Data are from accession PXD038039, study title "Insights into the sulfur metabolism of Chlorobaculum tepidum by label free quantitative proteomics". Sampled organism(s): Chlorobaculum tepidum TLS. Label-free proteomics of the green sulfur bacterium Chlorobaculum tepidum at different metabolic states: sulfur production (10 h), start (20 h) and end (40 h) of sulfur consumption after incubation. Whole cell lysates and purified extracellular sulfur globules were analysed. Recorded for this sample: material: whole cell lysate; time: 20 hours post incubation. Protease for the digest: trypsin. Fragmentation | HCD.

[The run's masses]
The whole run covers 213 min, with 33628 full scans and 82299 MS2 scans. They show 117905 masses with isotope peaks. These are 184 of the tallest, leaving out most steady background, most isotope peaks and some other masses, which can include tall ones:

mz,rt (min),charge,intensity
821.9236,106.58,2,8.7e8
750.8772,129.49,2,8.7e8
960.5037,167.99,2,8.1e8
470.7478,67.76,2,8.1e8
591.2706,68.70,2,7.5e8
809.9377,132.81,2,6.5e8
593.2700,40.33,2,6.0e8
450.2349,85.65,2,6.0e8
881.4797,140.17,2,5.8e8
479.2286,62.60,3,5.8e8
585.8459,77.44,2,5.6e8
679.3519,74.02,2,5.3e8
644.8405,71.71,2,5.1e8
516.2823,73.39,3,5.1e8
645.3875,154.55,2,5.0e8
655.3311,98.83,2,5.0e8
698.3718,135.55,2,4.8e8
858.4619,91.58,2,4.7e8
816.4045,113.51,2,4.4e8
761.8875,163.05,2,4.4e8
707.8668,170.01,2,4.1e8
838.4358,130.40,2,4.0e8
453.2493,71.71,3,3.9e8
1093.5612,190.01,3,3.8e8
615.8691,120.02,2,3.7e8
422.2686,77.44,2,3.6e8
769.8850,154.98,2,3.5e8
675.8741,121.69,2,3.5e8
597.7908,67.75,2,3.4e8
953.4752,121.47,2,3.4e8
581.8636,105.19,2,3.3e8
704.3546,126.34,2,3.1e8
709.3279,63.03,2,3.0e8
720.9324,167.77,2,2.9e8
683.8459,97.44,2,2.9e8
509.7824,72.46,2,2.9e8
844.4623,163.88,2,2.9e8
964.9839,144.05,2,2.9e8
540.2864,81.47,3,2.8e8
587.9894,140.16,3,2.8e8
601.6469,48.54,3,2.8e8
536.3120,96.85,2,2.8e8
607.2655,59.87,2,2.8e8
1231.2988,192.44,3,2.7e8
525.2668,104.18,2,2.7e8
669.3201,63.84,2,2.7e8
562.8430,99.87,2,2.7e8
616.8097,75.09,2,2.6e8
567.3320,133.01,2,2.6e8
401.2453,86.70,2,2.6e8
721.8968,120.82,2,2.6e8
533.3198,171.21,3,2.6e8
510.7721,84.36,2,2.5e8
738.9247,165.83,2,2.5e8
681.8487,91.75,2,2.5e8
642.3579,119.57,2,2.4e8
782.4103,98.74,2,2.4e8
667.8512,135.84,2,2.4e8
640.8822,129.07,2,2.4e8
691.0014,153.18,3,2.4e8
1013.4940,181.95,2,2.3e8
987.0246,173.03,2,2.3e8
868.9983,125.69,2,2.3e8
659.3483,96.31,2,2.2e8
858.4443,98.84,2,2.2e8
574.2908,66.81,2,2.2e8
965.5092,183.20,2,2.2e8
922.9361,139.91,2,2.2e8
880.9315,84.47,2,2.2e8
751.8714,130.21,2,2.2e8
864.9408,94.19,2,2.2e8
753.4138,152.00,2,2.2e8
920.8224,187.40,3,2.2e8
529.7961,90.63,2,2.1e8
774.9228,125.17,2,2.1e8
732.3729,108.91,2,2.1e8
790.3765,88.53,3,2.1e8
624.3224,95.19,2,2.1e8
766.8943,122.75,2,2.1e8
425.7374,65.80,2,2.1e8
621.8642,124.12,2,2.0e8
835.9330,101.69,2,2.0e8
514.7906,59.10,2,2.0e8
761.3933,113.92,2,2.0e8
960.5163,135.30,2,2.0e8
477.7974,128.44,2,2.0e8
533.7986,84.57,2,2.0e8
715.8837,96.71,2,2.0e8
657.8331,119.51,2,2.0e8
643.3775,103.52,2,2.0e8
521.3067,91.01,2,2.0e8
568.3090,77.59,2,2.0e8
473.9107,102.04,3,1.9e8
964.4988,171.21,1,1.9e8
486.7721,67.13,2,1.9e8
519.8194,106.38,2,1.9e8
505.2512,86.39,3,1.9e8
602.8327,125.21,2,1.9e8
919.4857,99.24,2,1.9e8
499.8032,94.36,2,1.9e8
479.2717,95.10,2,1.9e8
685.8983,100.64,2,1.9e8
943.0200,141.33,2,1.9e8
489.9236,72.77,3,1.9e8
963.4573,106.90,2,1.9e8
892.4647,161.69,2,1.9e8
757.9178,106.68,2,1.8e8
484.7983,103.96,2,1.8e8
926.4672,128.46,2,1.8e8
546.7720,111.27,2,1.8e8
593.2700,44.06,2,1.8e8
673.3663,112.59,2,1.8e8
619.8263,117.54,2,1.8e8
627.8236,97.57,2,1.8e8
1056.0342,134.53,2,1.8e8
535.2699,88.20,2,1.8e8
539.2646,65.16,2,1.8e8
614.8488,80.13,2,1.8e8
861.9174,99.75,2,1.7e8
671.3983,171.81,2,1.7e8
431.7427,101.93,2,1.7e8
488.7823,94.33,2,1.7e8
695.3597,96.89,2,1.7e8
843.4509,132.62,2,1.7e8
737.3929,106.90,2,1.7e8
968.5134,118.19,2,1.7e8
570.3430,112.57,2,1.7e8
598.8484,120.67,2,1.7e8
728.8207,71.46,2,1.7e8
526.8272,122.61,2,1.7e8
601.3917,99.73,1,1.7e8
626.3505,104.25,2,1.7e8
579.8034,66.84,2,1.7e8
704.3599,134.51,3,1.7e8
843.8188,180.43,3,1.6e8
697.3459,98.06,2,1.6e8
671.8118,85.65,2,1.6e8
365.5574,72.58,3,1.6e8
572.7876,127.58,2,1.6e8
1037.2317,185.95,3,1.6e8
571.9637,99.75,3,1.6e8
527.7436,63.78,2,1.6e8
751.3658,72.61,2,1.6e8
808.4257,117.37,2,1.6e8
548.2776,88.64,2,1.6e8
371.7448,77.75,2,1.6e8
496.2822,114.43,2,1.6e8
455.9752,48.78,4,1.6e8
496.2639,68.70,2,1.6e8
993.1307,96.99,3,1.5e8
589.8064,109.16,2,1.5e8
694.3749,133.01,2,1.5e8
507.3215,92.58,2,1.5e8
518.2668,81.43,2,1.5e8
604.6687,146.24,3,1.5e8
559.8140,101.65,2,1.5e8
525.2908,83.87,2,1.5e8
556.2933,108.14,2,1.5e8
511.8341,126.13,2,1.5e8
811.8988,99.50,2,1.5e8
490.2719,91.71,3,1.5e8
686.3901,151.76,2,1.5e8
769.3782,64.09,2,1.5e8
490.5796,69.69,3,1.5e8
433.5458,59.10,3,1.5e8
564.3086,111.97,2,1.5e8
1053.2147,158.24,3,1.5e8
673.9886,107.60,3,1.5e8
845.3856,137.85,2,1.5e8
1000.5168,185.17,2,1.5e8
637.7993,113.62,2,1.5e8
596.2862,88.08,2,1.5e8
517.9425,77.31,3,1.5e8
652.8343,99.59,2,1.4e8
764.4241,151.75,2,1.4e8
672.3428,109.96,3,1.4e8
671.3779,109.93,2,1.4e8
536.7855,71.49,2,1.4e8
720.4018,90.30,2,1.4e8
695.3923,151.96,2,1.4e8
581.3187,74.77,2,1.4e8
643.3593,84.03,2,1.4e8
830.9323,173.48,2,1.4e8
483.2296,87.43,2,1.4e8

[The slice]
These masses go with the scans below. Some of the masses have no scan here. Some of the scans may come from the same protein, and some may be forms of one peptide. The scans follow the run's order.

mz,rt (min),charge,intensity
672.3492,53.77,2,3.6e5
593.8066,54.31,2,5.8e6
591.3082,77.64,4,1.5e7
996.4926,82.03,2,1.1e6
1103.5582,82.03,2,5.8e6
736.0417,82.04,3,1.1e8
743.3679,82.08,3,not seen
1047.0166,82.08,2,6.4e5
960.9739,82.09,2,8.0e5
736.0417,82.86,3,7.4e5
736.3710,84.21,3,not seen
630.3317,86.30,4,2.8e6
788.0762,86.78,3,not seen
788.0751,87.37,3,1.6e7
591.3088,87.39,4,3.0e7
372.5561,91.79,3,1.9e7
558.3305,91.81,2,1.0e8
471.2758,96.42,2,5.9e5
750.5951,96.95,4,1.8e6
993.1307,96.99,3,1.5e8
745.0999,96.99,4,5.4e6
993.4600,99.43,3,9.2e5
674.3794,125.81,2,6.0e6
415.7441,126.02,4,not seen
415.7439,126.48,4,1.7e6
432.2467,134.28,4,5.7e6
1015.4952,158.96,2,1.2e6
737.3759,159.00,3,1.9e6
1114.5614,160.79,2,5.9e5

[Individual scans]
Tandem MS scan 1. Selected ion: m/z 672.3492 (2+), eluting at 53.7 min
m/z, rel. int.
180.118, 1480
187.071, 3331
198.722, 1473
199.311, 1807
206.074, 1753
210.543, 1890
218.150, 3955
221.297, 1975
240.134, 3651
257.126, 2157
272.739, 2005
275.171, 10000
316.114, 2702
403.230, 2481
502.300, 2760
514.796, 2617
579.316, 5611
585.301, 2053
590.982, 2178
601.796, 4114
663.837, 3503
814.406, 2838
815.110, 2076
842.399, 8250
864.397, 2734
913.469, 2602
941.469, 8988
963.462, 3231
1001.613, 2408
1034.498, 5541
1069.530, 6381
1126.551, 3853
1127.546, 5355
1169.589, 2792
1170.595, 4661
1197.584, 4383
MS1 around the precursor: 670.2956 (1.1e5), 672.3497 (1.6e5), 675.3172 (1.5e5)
Peak identities: y3 at 275.171, b8 at 941.469, b7 at 842.399, b9 at 1069.530, y10²⁺ at 579.316, b10 13C at 1127.546, b11 at 1197.584, y2 at 218.150, b10 at 1126.551, prec-NH3²⁺ at 663.837, b2 at 187.071, a7 at 814.406, a11 at 1169.589, y5 at 502.300, b3 at 316.114, y9²⁺ at 514.796, a8 at 913.469, y4 at 403.230, internal QGA at 257.126, b5 at 585.301
Interpretation: ADEIRQEVQGAK (99%)
From: OmpA family protein (CT1353, Q8KCR0)

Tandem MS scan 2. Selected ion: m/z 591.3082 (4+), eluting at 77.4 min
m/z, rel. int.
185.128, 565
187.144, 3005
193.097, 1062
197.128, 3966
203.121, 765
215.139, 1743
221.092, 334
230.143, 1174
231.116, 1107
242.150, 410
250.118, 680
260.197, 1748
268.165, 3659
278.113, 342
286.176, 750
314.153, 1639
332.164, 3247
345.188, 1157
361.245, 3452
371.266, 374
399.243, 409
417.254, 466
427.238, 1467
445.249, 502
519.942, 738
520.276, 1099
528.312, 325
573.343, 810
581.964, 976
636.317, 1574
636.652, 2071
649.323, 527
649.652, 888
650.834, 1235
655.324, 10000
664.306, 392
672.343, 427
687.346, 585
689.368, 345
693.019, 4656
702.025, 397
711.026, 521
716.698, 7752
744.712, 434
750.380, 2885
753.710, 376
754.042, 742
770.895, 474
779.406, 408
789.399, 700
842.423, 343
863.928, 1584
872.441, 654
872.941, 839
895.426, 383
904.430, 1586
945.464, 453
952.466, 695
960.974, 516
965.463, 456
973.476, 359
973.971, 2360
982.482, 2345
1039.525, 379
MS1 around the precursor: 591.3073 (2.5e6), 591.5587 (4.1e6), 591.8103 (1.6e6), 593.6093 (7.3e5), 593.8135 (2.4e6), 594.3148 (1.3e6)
Peak identities: y18³⁺ at 655.324, y20³⁺ at 716.698, y19³⁺ at 693.019, b2-H2O at 197.128, b3-H2O at 268.165, a2 at 187.144, y21³⁺ at 750.380, y18-NH3²⁺ at 973.971, y18²⁺ at 982.482, y17³⁺ 13C at 636.652, b2 at 215.139, y16-NH3²⁺ at 863.928, y17³⁺ at 636.317, y12²⁺ at 650.834, y4²⁺ at 230.143, y6²⁺ at 345.188, y14³⁺ 13C at 520.276, internal GY-CO at 193.097, y16³⁺ at 581.964, y16²⁺ 13C at 872.941, b3 at 286.176, y14³⁺ at 519.942, b18²⁺ at 952.466, y16²⁺ at 872.441, internal AI at 185.128, y14-NH3²⁺ at 770.895, y17-NH3²⁺ at 945.464, y6-NH3 at 672.343, internal AIG at 242.150, y14²⁺ at 779.406, y18-H2O²⁺ at 973.476, y6 at 689.368, internal GYG at 278.113, internal GY at 221.092
Interpretation: LTAIGYGETRPVATNETEAGRR (90%)
From: OmpA family protein (CT1353, Q8KCR0)

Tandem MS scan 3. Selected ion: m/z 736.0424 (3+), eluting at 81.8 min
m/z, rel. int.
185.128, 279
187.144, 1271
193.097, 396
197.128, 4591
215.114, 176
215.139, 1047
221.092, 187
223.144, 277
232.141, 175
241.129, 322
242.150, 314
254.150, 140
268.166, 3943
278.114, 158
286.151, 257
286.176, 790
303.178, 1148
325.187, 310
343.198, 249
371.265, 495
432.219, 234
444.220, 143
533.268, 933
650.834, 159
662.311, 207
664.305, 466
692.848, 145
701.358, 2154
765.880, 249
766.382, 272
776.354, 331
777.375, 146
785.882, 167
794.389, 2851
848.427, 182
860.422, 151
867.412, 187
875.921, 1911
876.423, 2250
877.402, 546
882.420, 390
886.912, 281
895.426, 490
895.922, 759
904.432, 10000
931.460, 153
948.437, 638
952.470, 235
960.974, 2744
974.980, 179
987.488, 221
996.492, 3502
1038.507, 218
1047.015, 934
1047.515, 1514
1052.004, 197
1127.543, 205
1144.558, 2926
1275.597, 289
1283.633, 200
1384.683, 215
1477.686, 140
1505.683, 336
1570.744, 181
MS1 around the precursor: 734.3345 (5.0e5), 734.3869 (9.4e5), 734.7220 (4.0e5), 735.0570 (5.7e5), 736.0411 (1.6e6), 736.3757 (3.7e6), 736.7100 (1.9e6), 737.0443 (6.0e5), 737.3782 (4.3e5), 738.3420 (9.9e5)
Compared with scan 2, the neutral mass is about 156.10 Da lighter. Recurring here: scan 2's b2, b3 and b18²⁺. Shifted by that mass, divided by the ion's charge: that scan's y6 to 533.268 (y5 here), y14²⁺ to 701.358 (y13²⁺ here), y16²⁺ to 794.389 (y15²⁺ here), y18²⁺ to 904.432 (y17²⁺ here).
Peak identities: y17²⁺ at 904.432, b2-H2O at 197.128, b3-H2O at 268.166, y19²⁺ at 996.492, y11 at 1144.558, y15²⁺ at 794.389, y18²⁺ at 960.974, y16²⁺ 13C at 876.423, y13²⁺ at 701.358, y16²⁺ at 875.921, y10 at 1047.515, a2 at 187.144, y3 at 303.178, b2 at 215.139, y20²⁺ at 1047.015, y5 at 533.268, b3 at 286.176, y17-NH3²⁺ at 895.922, y9 at 948.437, y8 at 877.402, y17-H2O²⁺ at 895.426, internal GY-CO at 193.097, y7 at 776.354, internal AIG at 242.150, internal AI at 185.128, y14²⁺ 13C at 766.382, y3-NH3 at 286.151, internal TAIG at 343.198, y14²⁺ at 765.880, b18²⁺ at 952.470, y4 at 432.219, y19-H2O²⁺ at 987.488, y20-NH3²⁺ at 1038.507, y13-NH3 at 1384.683, y6 at 662.311, y11-NH3 at 1127.543, y12-NH3 at 1283.633, y16-NH3²⁺ at 867.412, internal GY at 221.092, y15-NH3 at 1570.744, y2-NH3 at 215.114, y2 at 232.141, y15-NH3²⁺ at 785.882, y12²⁺ at 650.834, internal GYG at 278.114, y13-NH3²⁺ at 692.848, internal GETR at 444.220
Interpretation: LTAIGYGETRPVATNETEAGR (99%)
From: OmpA family protein (CT1353, Q8KCR0)

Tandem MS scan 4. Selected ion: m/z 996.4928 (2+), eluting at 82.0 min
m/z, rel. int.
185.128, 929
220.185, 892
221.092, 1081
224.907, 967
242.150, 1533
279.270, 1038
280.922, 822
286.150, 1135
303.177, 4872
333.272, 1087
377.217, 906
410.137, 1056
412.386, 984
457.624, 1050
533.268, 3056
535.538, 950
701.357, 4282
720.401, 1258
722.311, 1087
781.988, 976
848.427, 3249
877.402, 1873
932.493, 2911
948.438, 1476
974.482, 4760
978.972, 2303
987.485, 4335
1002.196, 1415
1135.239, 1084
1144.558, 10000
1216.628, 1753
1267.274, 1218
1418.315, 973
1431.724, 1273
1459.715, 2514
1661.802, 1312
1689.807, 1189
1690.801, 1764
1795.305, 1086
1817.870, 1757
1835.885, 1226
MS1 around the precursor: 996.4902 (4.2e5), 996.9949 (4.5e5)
Compared with scan 3, this peptide measures about 214.13 Da lighter. The two peak together, so the shorter may have broken off the longer in the ion source. Recurring here: that scan's y3, y5, y8, y9, y11 and y13²⁺.
Peak identities: y11 at 1144.558, y3 at 303.177, prec-H2O²⁺ at 987.485, y13²⁺ at 701.357, b8 at 848.427, y5 at 533.268, b14 at 1459.715, y8 at 877.402, b16 13C at 1690.801, b18 at 1817.870, b12 at 1216.628, b3 at 242.150, y9 at 948.438, a16 at 1661.802, a14 at 1431.724, b16 at 1689.807, y3-NH3 at 286.150, internal GY at 221.092, b2 at 185.128
Interpretation: AIGYGETRPVATNETEAGR (99%)
From: OmpA family protein (CT1353, Q8KCR0)

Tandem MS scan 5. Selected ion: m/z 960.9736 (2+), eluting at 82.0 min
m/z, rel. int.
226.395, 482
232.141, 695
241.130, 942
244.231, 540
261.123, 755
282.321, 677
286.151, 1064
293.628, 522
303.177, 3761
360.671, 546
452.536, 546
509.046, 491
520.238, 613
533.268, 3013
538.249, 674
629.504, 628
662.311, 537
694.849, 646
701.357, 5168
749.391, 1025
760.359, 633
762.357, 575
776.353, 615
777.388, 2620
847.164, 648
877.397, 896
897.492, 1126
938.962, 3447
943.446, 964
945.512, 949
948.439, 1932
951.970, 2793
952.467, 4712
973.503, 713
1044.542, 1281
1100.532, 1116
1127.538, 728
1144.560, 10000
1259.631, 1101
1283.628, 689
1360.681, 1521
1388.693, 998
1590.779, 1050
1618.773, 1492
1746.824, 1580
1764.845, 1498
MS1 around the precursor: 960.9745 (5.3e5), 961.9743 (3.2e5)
Relative to scan 4, the neutral mass is about 71.04 Da lighter. The peaks in common include that scan's y3, y5, y8, y9, y11 and y13²⁺. Shifted by that mass: scan 4's b8 to 777.388 (b7 here), b14 to 1388.693 (b13 here), b16 to 1618.773 (b15 here), b18 to 1746.824 (b17 here).
Peak identities: y11 at 1144.560, y13²⁺ at 701.357, prec-NH3²⁺ at 952.467, y3 at 303.177, y5 at 533.268, prec-H2O²⁺ at 951.970, b7 at 777.388, y9 at 948.439, b17 at 1746.824, a13 at 1360.681, b15 at 1618.773, b10 at 1044.542, b12 at 1259.631, y3-NH3 at 286.151, a15 at 1590.779, a7 at 749.391, b13 at 1388.693, a9 at 945.512, y8 at 877.397, y11-NH3 at 1127.538, b9 at 973.503, y2 at 232.141, y12-NH3 at 1283.628, b13²⁺ at 694.849, b7-NH3 at 760.359, y7 at 776.353, b5 at 520.238, y6 at 662.311
Interpretation: IGYGETRPVATNETEAGR (99%)
From: OmpA family protein (CT1353, Q8KCR0)

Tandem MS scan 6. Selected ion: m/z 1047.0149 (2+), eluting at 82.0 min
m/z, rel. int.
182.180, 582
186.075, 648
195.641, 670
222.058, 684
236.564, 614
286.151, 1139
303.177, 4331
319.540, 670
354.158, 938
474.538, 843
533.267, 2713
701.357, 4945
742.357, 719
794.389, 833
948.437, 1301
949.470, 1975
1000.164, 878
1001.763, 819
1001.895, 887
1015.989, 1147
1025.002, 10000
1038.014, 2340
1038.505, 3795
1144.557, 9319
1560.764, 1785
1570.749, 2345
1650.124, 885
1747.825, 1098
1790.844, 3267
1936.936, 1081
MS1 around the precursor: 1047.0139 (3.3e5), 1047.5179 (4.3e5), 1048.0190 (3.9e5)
Relative to scan 4, the neutral mass is about 101.04 Da heavier. Recurring here: that scan's y3, y5, y9, y11 and y13²⁺. Shifted by that mass: that scan's b8 to 949.470 (b9 here), b14 to 1560.764 (b15 here), b16 to 1790.844 (b17 here).
Peak identities: y11 at 1144.557, y13²⁺ at 701.357, y3 at 303.177, prec-NH3²⁺ at 1038.505, b17 at 1790.844, y5 at 533.267, y15-NH3 at 1570.749, prec-H2O²⁺ at 1038.014, b9 at 949.470, b15 at 1560.764, y9 at 948.437, y3-NH3 at 286.151, y15²⁺ at 794.389
Interpretation: TAIGYGETRPVATNETEAGR (90%)
From: OmpA family protein (CT1353, Q8KCR0)

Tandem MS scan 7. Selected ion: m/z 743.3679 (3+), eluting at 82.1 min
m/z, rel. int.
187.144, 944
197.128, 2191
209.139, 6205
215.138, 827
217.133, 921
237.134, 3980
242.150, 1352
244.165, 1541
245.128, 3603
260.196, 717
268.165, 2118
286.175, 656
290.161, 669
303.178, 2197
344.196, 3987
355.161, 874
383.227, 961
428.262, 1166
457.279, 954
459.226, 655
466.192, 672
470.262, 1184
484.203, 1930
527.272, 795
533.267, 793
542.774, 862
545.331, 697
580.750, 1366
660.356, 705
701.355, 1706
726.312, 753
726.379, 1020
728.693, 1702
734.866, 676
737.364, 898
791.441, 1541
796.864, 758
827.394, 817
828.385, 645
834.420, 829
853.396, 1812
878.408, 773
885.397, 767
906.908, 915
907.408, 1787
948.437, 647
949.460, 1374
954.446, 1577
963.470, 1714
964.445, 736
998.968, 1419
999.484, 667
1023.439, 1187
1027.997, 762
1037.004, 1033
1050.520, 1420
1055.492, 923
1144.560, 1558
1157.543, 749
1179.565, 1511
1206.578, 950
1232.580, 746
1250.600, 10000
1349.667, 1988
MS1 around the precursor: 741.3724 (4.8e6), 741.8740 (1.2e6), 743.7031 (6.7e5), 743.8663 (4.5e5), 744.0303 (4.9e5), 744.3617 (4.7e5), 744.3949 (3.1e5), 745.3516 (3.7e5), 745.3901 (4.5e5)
Peak identities: y3 at 303.178, b2-H2O at 197.128, b3-H2O at 268.165, y17-NH3²⁺ 13C at 907.408, b18²⁺ at 963.470, y13²⁺ at 701.355, b18-H2O²⁺ at 954.446, y11 at 1144.560, b19²⁺ at 998.968, internal AIG at 242.150, a2 at 187.144, y17-NH3²⁺ at 906.908, prec-H2O³⁺ at 737.364, b10²⁺ at 542.774, b2 at 215.138, b8 at 827.394, y5 at 533.267, y16-NH3²⁺ at 878.408, y15-NH3²⁺ at 796.864, b3 at 286.175, y9 at 948.437
Interpretation: LTAIGYGETRPVATNETEAGR and a sodium ion in place of a proton (+21.982 Da), position not fixed by the fragments (40%) or anything else (60%)
From: OmpA family protein (CT1353, Q8KCR0), if the peptide is right

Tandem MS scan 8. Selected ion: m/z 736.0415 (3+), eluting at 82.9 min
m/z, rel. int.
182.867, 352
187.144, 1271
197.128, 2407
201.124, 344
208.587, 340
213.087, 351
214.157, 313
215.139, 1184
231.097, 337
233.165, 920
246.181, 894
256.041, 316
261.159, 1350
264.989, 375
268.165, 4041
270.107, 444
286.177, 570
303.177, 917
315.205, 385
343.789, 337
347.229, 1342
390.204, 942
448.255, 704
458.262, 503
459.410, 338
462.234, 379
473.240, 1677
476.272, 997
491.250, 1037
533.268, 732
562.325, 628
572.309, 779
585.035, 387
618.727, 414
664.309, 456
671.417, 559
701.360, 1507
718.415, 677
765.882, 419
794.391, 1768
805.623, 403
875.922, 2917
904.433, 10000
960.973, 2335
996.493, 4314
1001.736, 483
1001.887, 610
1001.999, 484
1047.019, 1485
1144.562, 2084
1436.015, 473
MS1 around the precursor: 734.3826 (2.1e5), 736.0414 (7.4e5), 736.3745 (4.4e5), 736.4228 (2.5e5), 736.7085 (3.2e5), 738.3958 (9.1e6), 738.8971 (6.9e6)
The same precursor as scan 3. Shared peaks include scan 3's y13²⁺, y14²⁺, y15²⁺, y16²⁺, y17²⁺, y18²⁺, y19²⁺ and y20²⁺.
Peak identities: y17²⁺ at 904.433, y19²⁺ at 996.493, b3-H2O at 268.165, y16²⁺ at 875.922, b2-H2O at 197.128, y18²⁺ at 960.973, y11 at 1144.562, y15²⁺ at 794.391, y13²⁺ at 701.360, y20²⁺ at 1047.019, a2 at 187.144, b2 at 215.139, y3 at 303.177, y5 at 533.268, b3 at 286.177, y14²⁺ at 765.882, internal ET-H2O at 213.087, internal ET at 231.097
Interpretation: LTAIGYGETRPVATNETEAGR (99%)
From: OmpA family protein (CT1353, Q8KCR0)

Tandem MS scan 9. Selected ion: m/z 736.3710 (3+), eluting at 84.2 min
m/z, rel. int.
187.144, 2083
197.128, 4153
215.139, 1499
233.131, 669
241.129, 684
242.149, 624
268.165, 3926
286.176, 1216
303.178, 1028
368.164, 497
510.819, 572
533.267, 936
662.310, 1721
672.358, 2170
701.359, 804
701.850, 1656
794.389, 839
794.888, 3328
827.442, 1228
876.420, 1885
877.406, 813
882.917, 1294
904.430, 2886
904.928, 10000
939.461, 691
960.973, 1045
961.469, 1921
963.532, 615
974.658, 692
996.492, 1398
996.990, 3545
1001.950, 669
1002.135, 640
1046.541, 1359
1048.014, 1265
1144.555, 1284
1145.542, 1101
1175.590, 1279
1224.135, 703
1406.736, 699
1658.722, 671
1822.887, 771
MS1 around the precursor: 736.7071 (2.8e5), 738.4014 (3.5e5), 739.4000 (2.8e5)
Relative to scan 3, this peptide measures about 0.99 Da heavier. Shared peaks include scan 3's b2, b3, y3, y5 and y6. Moved by the same mass, divided by the ion's charge: scan 3's y11 to 1145.542, y13²⁺ to 701.850, y15²⁺ to 794.888, y16²⁺ to 876.420, y17²⁺ to 904.928.
Peak identities: y17²⁺ at 904.928, b2-H2O at 197.128, b3-H2O at 268.165, y19²⁺ at 996.990, y15²⁺ at 794.888, a2 at 187.144, y18²⁺ at 961.469, y16²⁺ at 876.420, y6 at 662.310, y13²⁺ at 701.850, b2 at 215.139, b3 at 286.176, y11 at 1145.542, y3 at 303.178, y5 at 533.267, internal AIG at 242.149
Interpretation: LTAIGYGETRPVATN[Deamidated]ETEAGR (80%) or anything else (20%)
From: OmpA family protein (CT1353, Q8KCR0), if the peptide is right

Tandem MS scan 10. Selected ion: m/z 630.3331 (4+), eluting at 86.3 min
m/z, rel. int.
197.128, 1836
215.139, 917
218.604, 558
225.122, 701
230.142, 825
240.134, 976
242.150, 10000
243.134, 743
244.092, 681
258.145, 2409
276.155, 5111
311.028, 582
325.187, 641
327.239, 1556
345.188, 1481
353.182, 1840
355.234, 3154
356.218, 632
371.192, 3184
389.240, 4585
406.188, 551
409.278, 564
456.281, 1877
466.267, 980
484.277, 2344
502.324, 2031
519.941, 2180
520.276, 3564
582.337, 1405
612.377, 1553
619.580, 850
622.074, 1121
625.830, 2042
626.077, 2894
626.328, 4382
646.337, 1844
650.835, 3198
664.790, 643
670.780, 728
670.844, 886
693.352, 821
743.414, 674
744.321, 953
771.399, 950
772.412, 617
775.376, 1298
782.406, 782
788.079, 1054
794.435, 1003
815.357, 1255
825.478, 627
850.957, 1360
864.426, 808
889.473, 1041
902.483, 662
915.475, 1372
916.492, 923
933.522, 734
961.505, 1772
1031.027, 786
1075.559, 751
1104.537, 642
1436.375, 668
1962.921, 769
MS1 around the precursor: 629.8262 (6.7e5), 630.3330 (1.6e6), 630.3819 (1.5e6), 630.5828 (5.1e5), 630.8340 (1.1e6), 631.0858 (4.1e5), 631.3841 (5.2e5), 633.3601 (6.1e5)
Compared with scan 2, this peptide measures about 156.10 Da heavier. Shared peaks include scan 2's y4²⁺, y6²⁺, y12²⁺ and y14³⁺.
Peak identities: internal AIG at 242.150, prec-NH3⁴⁺ 13C at 626.328, y14³⁺ 13C at 520.276, y12²⁺ at 650.835, prec-NH3⁴⁺ at 626.077, y14³⁺ at 519.941, prec-H2O⁴⁺ at 625.830, b9 at 961.505, b6 at 612.377, y6²⁺ at 345.188, b17²⁺ at 915.475, b16²⁺ at 850.957, y22³⁺ at 788.079, y4²⁺ at 230.142, b14²⁺ at 743.414, y10 at 1104.537
Interpretation: RLTAIGYGETRPVATNETEAGRR (90%)
From: OmpA family protein (CT1353, Q8KCR0)

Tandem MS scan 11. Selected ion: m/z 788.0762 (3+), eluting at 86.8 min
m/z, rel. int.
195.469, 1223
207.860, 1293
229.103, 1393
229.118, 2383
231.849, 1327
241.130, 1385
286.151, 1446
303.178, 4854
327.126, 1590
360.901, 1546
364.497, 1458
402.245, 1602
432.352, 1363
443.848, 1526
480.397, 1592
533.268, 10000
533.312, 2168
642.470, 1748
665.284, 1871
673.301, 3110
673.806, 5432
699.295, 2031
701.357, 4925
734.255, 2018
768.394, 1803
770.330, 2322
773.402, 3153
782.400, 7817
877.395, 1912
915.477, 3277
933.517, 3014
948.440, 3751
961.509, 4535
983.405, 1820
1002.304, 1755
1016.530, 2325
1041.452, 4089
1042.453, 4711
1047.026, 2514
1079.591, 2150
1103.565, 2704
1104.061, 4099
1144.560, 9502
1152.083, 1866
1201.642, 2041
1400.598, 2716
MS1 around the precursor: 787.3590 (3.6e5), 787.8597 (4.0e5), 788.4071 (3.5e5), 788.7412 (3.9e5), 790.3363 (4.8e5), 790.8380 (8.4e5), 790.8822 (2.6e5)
Compared with scan 10, this peptide measures about 156.10 Da lighter. Recurring here: that scan's b9 and b17²⁺. Shifted by that mass: scan 10's y10 to 948.440 (y9 here).
Peak identities: y5 at 533.268, y11 at 1144.560, prec-NH3³⁺ at 782.400, y13²⁺ at 701.357, y3 at 303.178, b9 at 961.509, y21²⁺ 13C at 1104.061, y9 at 948.440, b17²⁺ at 915.477, a9 at 933.517, y21²⁺ at 1103.565, y20²⁺ at 1047.026, b11-NH3 at 1201.642, y8 at 877.395, y3-NH3 at 286.151
Interpretation: RLTAIGYGETRPVATNETEAGR (90%)
From: OmpA family protein (CT1353, Q8KCR0)

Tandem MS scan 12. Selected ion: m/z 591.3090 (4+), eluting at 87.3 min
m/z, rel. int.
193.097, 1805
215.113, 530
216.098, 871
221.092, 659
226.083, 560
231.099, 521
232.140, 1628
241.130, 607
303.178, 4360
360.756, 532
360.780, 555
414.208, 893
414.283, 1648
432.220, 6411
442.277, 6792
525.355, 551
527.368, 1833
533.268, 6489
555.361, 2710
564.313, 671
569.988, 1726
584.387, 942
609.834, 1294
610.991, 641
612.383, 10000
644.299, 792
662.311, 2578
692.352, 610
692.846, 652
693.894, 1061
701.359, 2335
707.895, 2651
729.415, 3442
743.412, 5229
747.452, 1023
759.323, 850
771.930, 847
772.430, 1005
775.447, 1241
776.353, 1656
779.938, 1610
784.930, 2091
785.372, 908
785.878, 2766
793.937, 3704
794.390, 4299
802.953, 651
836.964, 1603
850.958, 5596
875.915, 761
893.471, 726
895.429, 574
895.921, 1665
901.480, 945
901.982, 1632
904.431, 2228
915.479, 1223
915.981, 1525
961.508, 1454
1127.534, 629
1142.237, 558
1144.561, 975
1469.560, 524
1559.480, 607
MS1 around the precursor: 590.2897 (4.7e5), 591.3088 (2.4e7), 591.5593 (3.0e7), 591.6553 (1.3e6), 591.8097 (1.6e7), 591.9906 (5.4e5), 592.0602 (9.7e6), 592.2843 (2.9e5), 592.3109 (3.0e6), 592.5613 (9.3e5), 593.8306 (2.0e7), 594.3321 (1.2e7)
Same neutral mass as scan 11, at another charge. Recurring here: that scan's b9, b17²⁺, y3, y5, y11 and y13²⁺.
Peak identities: b6 at 612.383, b4 at 442.277, y5 at 533.268, y4 at 432.220, b16²⁺ at 850.958, b14²⁺ at 743.412, y3 at 303.178, y15²⁺ at 794.390, b15²⁺ at 793.937, y15-NH3²⁺ at 785.878, b5 at 555.361, b13²⁺ at 707.895, y6 at 662.311, y13²⁺ at 701.359, y17²⁺ at 904.431, b15-H2O²⁺ at 784.930, a5 at 527.368, internal GY-CO at 193.097, y17-NH3²⁺ at 895.921, y7 at 776.353, a4 at 414.283, y2 at 232.140, b17²⁺ 13C at 915.981, b9 at 961.508, b11²⁺ at 609.834, b7 at 775.447, b17²⁺ at 915.479, a7 at 747.452, y11 at 1144.561, a6 at 584.387, y4-H2O at 414.208, internal TN at 216.098, y7-NH3 at 759.323, y6-H2O at 644.299, y16²⁺ at 875.915, internal GY at 221.092, y13-NH3²⁺ at 692.846, y11-NH3 at 1127.534, y13-H2O²⁺ at 692.352, y17-H2O²⁺ at 895.429, y2-NH3 at 215.113, internal ET at 231.099
Interpretation: RLTAIGYGETRPVATNETEAGR (99%)
From: OmpA family protein (CT1353, Q8KCR0)

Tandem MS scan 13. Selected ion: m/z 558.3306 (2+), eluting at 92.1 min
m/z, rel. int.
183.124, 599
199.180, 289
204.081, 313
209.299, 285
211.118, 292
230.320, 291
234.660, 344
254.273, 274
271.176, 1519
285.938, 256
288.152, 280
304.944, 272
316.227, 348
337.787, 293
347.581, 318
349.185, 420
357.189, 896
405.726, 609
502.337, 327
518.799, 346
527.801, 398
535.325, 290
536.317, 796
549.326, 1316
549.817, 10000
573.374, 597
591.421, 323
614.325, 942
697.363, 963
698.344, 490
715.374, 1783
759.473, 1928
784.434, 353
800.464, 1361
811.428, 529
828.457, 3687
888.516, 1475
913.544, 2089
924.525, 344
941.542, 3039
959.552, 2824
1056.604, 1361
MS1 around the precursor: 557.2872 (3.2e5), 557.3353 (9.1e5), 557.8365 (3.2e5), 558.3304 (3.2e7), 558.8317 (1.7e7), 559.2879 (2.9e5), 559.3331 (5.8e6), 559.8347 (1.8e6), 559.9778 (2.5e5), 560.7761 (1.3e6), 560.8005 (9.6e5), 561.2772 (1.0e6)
Peak identities: prec-NH3²⁺ at 549.817, b8 at 828.457, b9 at 941.542, y9 at 959.552, a9 at 913.544, y7 at 759.473, b7 at 715.374, y2-NH3 at 271.176, y8 at 888.516, a8 at 800.464, prec-H2O²⁺ at 549.326, b7-H2O at 697.363, b6 at 614.325, b3 at 357.189, b8-H2O²⁺ at 405.726, y5 at 573.374, b8-NH3 at 811.428, b7-NH3 at 698.344, b7-H2O²⁺ at 349.185, y4 at 502.337, b2-NH3 at 211.118
Interpretation: RAESVATLLR (99%)
From: OmpA family protein (CT1353, Q8KCR0)

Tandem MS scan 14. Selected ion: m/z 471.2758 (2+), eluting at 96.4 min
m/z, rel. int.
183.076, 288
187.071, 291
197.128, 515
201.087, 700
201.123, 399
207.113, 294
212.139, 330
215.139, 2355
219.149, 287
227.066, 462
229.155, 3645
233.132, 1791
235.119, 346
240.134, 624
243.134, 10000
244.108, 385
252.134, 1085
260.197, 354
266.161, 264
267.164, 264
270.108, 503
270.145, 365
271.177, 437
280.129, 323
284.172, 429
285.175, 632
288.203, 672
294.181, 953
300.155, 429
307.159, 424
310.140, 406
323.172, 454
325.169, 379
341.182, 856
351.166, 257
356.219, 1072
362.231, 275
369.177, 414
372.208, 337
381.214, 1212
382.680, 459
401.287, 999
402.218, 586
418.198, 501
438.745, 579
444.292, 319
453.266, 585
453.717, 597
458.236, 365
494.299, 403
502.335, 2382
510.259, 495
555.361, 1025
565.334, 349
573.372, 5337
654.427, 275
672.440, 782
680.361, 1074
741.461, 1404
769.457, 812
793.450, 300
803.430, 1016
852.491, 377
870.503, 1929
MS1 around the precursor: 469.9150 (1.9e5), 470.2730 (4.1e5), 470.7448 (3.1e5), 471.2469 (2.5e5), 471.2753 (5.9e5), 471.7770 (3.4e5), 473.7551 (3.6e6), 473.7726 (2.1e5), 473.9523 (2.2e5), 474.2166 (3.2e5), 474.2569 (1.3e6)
Peak identities: y5 at 573.372, y4 at 502.335, y8 at 870.503, y7 at 741.461, y5-H2O at 555.361, y3 at 401.287, a4 at 341.182, y6 at 672.440, b2 at 201.087, y2 at 288.203, internal S[Dehydrated]VA at 240.134, b3 at 270.108, y2-NH3 at 271.177, b4 at 369.177, y8-H2O at 852.491, b2-H2O at 183.076, y7-H2O²⁺ at 362.231, y6-H2O at 654.427, b4-H2O at 351.166
Interpretation: AES[Dehydrated]VATLLR (90%)
From: OmpA family protein (CT1353, Q8KCR0)

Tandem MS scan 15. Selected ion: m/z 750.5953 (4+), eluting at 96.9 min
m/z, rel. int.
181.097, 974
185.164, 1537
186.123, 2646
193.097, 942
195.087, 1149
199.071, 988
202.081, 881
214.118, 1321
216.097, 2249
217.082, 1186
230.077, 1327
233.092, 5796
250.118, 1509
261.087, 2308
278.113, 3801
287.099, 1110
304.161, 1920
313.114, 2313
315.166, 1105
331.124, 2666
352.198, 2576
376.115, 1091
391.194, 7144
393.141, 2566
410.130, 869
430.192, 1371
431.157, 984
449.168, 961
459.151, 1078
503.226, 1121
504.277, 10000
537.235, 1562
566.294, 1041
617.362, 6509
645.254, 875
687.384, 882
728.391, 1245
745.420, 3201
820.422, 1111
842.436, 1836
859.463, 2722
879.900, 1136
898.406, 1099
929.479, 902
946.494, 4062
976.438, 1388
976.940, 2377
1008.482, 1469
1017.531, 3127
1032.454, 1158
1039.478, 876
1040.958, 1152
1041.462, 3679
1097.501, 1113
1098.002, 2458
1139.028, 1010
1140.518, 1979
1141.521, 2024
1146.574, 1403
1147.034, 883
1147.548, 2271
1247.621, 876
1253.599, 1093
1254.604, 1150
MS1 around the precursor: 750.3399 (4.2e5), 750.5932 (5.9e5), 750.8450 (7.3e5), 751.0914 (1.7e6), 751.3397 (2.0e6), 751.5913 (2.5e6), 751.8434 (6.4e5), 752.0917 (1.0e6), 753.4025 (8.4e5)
Peak identities: y4 at 504.277, y3 at 391.194, y5 at 617.362, y8 at 946.494, b2 at 278.113, y6 at 745.420, y9 at 1017.531, y7 at 859.463, internal NDT at 331.124, internal NV-CO at 186.123, b3 at 393.141, y20²⁺ 13C at 1098.002, y18²⁺ 13C at 976.940, internal NDT-H2O at 313.114, b2-NH3 at 261.087, internal TN at 216.097, y2 at 304.161, y7-NH3 at 842.436, a2 at 250.118, y10 at 1146.574, y18²⁺ at 976.438, internal DTNV at 430.192, internal ND at 230.077, internal NV at 214.118, y6-NH3 at 728.391, internal DT at 217.082, y19-NH3²⁺ at 1032.454, y19²⁺ at 1040.958, internal GH at 195.087, y20²⁺ at 1097.501, internal TNV at 315.166, y23²⁺ at 1253.599, b3-NH3 at 376.115, internal DT-H2O at 199.071, y21²⁺ at 1147.034, internal SN at 202.081, y11 at 1247.621, internal D[Cation:Na]NTG at 410.130
Interpretation: YNDTNVVIEGHTDNTGTEASNQILSER and a sodium ion in place of a proton (+21.982 Da), position not fixed by the fragments (90%)
From: OmpA family protein (CT1353, Q8KCR0)

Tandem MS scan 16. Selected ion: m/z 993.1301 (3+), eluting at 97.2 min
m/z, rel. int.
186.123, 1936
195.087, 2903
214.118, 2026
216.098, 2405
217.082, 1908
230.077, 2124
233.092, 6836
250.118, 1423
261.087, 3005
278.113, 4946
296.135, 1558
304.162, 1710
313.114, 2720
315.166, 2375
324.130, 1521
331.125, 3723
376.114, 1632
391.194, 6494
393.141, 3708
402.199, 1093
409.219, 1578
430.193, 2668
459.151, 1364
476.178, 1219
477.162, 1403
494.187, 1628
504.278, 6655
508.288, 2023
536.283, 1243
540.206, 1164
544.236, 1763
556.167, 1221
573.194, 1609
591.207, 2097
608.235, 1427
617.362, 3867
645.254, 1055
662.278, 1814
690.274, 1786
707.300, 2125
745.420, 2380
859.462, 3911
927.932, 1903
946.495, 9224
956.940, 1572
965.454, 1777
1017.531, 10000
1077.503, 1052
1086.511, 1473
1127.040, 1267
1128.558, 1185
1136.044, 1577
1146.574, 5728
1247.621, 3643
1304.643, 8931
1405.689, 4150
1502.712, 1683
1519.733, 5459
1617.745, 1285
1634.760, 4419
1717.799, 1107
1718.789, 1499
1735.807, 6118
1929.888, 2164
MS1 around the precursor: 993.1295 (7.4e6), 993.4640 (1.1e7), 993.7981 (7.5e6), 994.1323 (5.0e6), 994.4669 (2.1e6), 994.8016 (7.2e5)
Against scan 15, the neutral mass is about 21.98 Da lighter. The peaks in common include scan 15's y4, y5, y6, y7, y8, y9, y10 and y11. Moved by the same mass, divided by the ion's charge: scan 15's y18²⁺ to 965.454, y20²⁺ to 1086.511, y21²⁺ to 1136.044.
Peak identities: y9 at 1017.531, y8 at 946.495, y12 at 1304.643, y4 at 504.278, y3 at 391.194, y16 at 1735.807, y10 at 1146.574, y14 at 1519.733, b2 at 278.113, y15 at 1634.760, y13 at 1405.689, y7 at 859.462, y5 at 617.362, internal NDT at 331.125, b3 at 393.141, y11 at 1247.621, b2-NH3 at 261.087, internal GH at 195.087, internal NDT-H2O at 313.114, internal DTNV at 430.193, internal TN at 216.098, y6 at 745.420, internal TNV at 315.166, y18 at 1929.888, b6 at 707.300, internal ND at 230.077, b5-NH3 at 591.207, internal NV at 214.118, internal NV-CO at 186.123, internal DT at 217.082, y17-H2O²⁺ at 927.932, b6-NH3 at 690.274, y18²⁺ at 965.454, y2 at 304.162, y14-NH3 at 1502.712, b3-NH3 at 376.114, b4 at 494.187, y21²⁺ at 1136.044, y18-NH3²⁺ at 956.940, internal GHT at 296.135, internal EGH at 324.130, y16-NH3 at 1718.789, y20²⁺ at 1086.511, b5 at 608.235, a2 at 250.118, b4-NH3 at 477.162, y15-NH3 at 1617.745, y21-H2O²⁺ at 1127.040, b4-H2O at 476.178, y10-H2O at 1128.558, y16-H2O at 1717.799, y20-H2O²⁺ at 1077.503
Interpretation: YNDTNVVIEGHTDNTGTEASNQILSER (99%)
From: OmpA family protein (CT1353, Q8KCR0)

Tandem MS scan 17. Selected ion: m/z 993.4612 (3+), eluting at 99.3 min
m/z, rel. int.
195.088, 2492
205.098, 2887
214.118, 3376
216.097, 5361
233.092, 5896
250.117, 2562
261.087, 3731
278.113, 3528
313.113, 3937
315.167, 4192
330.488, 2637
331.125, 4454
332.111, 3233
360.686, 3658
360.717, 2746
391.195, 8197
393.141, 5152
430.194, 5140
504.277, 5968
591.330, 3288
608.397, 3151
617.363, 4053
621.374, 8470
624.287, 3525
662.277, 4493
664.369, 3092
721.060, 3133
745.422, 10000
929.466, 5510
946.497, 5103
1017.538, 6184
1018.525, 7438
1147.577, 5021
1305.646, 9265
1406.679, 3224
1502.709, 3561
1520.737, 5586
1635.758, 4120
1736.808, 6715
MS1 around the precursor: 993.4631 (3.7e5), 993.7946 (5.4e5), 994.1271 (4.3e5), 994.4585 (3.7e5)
Peak identities: none
Interpretation: unknown

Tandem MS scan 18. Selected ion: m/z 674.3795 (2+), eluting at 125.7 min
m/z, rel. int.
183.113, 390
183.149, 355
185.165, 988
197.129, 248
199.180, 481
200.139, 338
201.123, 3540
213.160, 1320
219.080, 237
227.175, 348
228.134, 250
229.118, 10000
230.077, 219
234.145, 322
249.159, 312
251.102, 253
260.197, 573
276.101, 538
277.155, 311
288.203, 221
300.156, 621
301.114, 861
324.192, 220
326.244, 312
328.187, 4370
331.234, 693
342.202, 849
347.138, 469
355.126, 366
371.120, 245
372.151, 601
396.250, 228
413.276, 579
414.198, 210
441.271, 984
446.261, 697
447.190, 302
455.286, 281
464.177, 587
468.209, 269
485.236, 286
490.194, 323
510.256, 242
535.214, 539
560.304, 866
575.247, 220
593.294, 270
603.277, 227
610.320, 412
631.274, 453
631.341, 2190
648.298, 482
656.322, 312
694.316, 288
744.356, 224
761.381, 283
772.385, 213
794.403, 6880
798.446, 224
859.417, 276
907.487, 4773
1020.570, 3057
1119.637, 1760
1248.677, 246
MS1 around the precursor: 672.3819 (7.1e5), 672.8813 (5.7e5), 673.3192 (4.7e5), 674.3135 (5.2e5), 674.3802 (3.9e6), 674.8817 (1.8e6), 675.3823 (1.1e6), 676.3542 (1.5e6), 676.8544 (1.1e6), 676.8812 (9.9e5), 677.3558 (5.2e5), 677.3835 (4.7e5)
Peak identities: b2 at 229.118, y7 at 794.403, y8 at 907.487, b3 at 328.187, a2 at 201.123, y9 at 1020.570, y6 at 631.341, y10 at 1119.637, internal VL at 213.160, internal VL-CO at 185.165, b4 at 441.271, y5 at 560.304, internal AND at 301.114, internal EVL at 342.202, y4 at 446.261, y3 at 331.234, internal DAL at 300.156, internal ANDA at 372.151, internal YAND at 464.177, a4 at 413.276, y2 at 260.197, internal LI-CO at 199.180, internal LI at 227.175, internal IY-CO at 249.159, internal VLI at 326.244, internal IY at 277.155, internal EVLI at 455.286, y11 at 1248.677, internal EVL-H2O at 324.192, internal ND at 230.077, internal NDAL at 414.198
Interpretation: VEVLIYANDALK (99%)
From: OmpA family protein (CT1353, Q8KCR0)

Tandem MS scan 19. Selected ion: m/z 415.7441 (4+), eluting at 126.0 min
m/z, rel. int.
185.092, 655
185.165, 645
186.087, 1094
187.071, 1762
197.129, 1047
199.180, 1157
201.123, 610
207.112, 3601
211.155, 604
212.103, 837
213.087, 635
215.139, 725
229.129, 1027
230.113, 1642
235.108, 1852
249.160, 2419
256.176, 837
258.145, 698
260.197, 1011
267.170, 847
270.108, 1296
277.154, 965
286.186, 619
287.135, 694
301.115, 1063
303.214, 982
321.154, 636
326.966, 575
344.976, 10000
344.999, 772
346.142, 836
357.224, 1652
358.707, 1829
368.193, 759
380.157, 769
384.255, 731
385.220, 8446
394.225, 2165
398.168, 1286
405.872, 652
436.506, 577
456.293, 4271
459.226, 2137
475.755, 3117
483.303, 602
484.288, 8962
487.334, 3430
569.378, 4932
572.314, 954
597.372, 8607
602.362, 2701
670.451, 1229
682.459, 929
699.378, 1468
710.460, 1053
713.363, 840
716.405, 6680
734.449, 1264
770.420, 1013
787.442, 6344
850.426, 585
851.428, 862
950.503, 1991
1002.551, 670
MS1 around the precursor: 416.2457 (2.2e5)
Peak identities: b4 at 484.288, b5 at 597.372, b3 at 385.220, y6 at 716.405, y7 at 787.442, a5 at 569.378, a4 at 456.293, internal YA-CO at 207.112, y4 at 487.334, y8²⁺ at 475.755, y5 at 602.362, internal IY-CO at 249.160, y7²⁺ at 394.225, y8 at 950.503, internal YA at 235.108, y6²⁺ at 358.707, internal DA at 187.071, a3 at 357.224, y6-NH3 at 699.378, internal AN at 186.087, internal AND at 301.115, b6 at 710.460, y7-NH3 at 770.420, y2 at 303.214, internal IY at 277.154, a6 at 682.459, b2 at 256.176, b3-NH3 at 368.193, y2-NH3 at 286.186
Interpretation: RVEVLIYANDALKR (99%)
From: OmpA family protein (CT1353, Q8KCR0)

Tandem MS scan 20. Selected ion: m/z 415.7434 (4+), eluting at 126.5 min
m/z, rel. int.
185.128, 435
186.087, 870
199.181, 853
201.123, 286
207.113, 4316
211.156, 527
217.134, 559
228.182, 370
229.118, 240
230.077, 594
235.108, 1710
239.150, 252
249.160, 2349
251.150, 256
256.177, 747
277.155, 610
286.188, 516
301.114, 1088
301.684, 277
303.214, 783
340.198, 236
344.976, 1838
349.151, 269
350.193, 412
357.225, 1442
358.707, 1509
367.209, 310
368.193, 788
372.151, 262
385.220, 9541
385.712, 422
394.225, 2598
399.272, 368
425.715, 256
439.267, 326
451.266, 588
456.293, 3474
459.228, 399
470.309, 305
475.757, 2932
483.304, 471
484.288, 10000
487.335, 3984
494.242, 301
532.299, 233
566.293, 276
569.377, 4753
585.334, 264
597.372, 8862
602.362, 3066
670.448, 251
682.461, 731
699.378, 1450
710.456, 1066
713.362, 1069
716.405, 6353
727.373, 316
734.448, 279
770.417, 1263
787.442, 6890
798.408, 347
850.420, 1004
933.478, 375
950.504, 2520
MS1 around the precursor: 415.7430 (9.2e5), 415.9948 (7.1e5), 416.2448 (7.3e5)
Same precursor as scan 19. The peaks in common include scan 19's y4, y5, y6, y6²⁺, y7, y7²⁺, y8 and y8²⁺.
Peak identities: b4 at 484.288, b3 at 385.220, b5 at 597.372, y7 at 787.442, y6 at 716.405, a5 at 569.377, internal YA-CO at 207.113, y4 at 487.335, a4 at 456.293, y5 at 602.362, y8²⁺ at 475.757, y7²⁺ at 394.225, y8 at 950.504, internal IY-CO at 249.160, internal YA at 235.108, y6²⁺ at 358.707, y6-NH3 at 699.378, a3 at 357.225, y7-NH3 at 770.417, internal AND at 301.114, b6 at 710.456, internal AN at 186.087, b3-NH3 at 368.193, y2 at 303.214, b2 at 256.177, a6 at 682.461, internal IY at 277.155, internal ND at 230.077, y2-NH3 at 286.188, internal AL at 185.128, y7-NH3²⁺ at 385.712, y6-NH3²⁺ at 350.193, y8-NH3 at 933.478, a2 at 228.182, y3-NH3 at 399.272, b3-H2O at 367.209, y4-NH3 at 470.309, internal VE-CO at 201.123, y5²⁺ at 301.684, internal YAN at 349.151, y5-NH3 at 585.334, internal ANDA at 372.151, b2-NH3 at 239.150, internal VE at 229.118, y9²⁺ at 532.299
Interpretation: RVEVLIYANDALKR (99%)
From: OmpA family protein (CT1353, Q8KCR0)

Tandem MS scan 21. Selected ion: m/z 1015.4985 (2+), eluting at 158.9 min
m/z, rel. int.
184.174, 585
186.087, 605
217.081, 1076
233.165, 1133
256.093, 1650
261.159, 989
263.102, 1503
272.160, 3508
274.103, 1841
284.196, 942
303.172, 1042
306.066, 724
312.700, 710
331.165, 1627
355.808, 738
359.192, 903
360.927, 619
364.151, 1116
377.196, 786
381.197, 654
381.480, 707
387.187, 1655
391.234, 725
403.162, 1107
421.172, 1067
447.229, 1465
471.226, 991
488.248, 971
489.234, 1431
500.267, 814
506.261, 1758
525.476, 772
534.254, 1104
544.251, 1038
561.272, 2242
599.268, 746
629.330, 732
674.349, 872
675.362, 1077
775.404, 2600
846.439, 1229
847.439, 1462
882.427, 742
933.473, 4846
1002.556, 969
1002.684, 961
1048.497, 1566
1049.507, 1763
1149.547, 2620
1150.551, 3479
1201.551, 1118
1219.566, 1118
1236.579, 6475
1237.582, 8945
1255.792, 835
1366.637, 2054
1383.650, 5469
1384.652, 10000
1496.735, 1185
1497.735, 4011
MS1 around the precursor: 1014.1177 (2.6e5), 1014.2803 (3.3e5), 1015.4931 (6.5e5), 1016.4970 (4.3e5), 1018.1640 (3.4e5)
Peak identities: b12-H2O at 1237.582, y12 at 1236.579, y13 at 1383.650, y9 at 933.473, internal TGL at 272.160, y11 13C at 1150.551, y11 at 1149.547, y7 at 775.404, y5 at 561.272, internal DTG at 274.103, y10 13C at 1049.507, a5 at 506.261, internal DTGL at 387.187, internal DTG-H2O at 256.093, y10 at 1048.497, b2 at 263.102, y4 at 447.229, y8 at 846.439, y14 at 1496.735, internal LF-CO at 233.165, b3 at 364.151, b4-H2O at 403.162, b5 at 534.254, internal DT at 217.081, b4 at 421.172, y5-NH3 at 544.251, internal LF at 261.159, internal GLL at 284.196, y6 at 674.349, b6-H2O at 629.330, internal NA at 186.087
Interpretation: FDTGLLFSTDSATLNANSR (99%)
From: OmpA family protein (CT1353, Q8KCR0)

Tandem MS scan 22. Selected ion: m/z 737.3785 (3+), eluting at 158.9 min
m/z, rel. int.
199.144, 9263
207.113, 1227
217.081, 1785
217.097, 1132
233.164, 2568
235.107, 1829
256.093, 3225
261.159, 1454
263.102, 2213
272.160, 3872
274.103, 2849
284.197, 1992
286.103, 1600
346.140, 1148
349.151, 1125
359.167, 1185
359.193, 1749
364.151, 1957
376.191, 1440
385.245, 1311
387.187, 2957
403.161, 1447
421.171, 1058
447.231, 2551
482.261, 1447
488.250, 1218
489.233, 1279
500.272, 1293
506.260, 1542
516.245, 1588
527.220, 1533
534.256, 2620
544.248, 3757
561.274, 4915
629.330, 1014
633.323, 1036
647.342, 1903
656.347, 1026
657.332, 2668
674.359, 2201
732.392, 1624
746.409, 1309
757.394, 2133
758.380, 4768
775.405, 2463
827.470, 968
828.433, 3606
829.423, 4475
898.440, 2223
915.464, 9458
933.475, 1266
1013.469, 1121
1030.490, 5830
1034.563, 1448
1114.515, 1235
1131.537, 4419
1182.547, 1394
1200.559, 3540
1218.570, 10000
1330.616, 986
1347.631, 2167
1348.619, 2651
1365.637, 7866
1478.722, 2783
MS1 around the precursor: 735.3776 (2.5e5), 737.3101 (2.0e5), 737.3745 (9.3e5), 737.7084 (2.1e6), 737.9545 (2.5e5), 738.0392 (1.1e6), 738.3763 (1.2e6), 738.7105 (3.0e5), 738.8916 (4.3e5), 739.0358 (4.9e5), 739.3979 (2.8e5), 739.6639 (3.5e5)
Peak identities: none
Interpretation: not identified

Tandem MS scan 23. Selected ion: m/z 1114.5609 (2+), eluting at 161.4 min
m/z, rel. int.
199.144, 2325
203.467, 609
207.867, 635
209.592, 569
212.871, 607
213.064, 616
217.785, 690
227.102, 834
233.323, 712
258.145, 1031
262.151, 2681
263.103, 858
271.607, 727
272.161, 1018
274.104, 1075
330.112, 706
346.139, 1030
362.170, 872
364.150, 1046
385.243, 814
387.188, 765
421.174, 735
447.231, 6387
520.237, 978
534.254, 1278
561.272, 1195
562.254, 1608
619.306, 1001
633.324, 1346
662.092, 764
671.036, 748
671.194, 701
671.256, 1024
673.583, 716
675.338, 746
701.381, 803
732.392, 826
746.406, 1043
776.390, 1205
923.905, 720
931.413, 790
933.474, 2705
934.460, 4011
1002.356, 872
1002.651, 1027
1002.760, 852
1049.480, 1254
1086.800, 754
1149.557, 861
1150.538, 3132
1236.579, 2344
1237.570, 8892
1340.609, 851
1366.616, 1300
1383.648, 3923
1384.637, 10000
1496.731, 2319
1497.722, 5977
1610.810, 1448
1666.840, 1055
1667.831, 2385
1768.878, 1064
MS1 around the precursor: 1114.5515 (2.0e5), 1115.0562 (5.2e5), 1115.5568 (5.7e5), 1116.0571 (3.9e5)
Compared with scan 21, this peptide measures about 198.12 Da heavier. Shared peaks include that scan's y4, y5, y9, y11, y12, y13 and y14. Shifted by that mass: that scan's b4 to 619.306 (b6 here), b5 to 732.392 (b7 here).
Peak identities: y4 at 447.231, y13 at 1383.648, y9 at 933.474, y2 at 262.151, y12 at 1236.579, b2 at 199.144, y14 at 1496.731, y13-NH3 at 1366.616, y5 at 561.272, internal DTG at 274.104, y16 at 1666.840, internal FDT at 364.150, internal FDT-H2O at 346.139, internal TGL at 272.161, b6 at 619.306, internal VFD at 362.170, y11 at 1149.557, b7 at 732.392, internal TGLL at 385.243, internal DTGL at 387.188, internal FDTG at 421.174
Interpretation: VVFDTGLLFSTDSATLNANSR (99%)
From: OmpA family protein (CT1353, Q8KCR0)

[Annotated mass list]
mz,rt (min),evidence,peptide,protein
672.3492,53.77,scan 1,ADEIRQEVQGAK,OmpA family protein (Q8KCR0)
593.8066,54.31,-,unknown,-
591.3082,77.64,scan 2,LTAIGYGETRPVATNETEAGRR,OmpA family protein (Q8KCR0)
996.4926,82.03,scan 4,AIGYGETRPVATNETEAGR,OmpA family protein (Q8KCR0)
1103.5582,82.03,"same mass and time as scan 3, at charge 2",LTAIGYGETRPVATNETEAGR,OmpA family protein (Q8KCR0)
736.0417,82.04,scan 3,LTAIGYGETRPVATNETEAGR,OmpA family protein (Q8KCR0)
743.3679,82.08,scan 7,"LTAIGYGETRPVATNETEAGR, carrying a sodium ion in place of a proton (+21.982 Da) at an undetermined site (only a guess)","OmpA family protein (Q8KCR0), if the peptide is right"
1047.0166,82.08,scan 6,TAIGYGETRPVATNETEAGR,OmpA family protein (Q8KCR0)
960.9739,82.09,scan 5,IGYGETRPVATNETEAGR,OmpA family protein (Q8KCR0)
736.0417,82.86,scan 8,LTAIGYGETRPVATNETEAGR,OmpA family protein (Q8KCR0)
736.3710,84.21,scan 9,LTAIGYGETRPVATN[Deamidated]ETEAGR (uncertain),"OmpA family protein (Q8KCR0), if the peptide is right"
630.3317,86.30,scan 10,RLTAIGYGETRPVATNETEAGRR,OmpA family protein (Q8KCR0)
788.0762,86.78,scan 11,RLTAIGYGETRPVATNETEAGR,OmpA family protein (Q8KCR0)
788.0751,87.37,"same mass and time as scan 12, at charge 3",RLTAIGYGETRPVATNETEAGR,OmpA family protein (Q8KCR0)
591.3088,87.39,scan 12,RLTAIGYGETRPVATNETEAGR,OmpA family protein (Q8KCR0)
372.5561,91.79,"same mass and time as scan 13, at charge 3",RAESVATLLR,OmpA family protein (Q8KCR0)
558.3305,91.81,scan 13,RAESVATLLR,OmpA family protein (Q8KCR0)
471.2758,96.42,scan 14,AES[Dehydrated]VATLLR,OmpA family protein (Q8KCR0)
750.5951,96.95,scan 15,YNDTNVVIEGHTDNTGTEASNQILSER + a sodium ion in place of a proton (+21.982 Da) (site open),OmpA family protein (Q8KCR0)
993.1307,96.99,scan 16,YNDTNVVIEGHTDNTGTEASNQILSER,OmpA family protein (Q8KCR0)
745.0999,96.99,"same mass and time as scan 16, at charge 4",YNDTNVVIEGHTDNTGTEASNQILSER,OmpA family protein (Q8KCR0)
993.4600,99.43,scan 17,unknown,-
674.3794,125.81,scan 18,VEVLIYANDALK,OmpA family protein (Q8KCR0)
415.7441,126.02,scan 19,RVEVLIYANDALKR,OmpA family protein (Q8KCR0)
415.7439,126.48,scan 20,RVEVLIYANDALKR,OmpA family protein (Q8KCR0)
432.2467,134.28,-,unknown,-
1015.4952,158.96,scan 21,FDTGLLFSTDSATLNANSR,OmpA family protein (Q8KCR0)
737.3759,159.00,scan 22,unknown,-
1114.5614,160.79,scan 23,VVFDTGLLFSTDSATLNANSR,OmpA family protein (Q8KCR0)

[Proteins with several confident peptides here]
- Scans 1, 2, 3, 4, 5, 6, 8, 10, 11, 12, 13, 14, 15, 16, 18, 19, 20, 21 and 23: 15 peptides of OmpA family protein (CT1353, Q8KCR0). These scans cover residues 85-96, 106-126, 139-175, 183-205 and 209-222 of its 231 residues. Scans 7 and 9 may belong here too.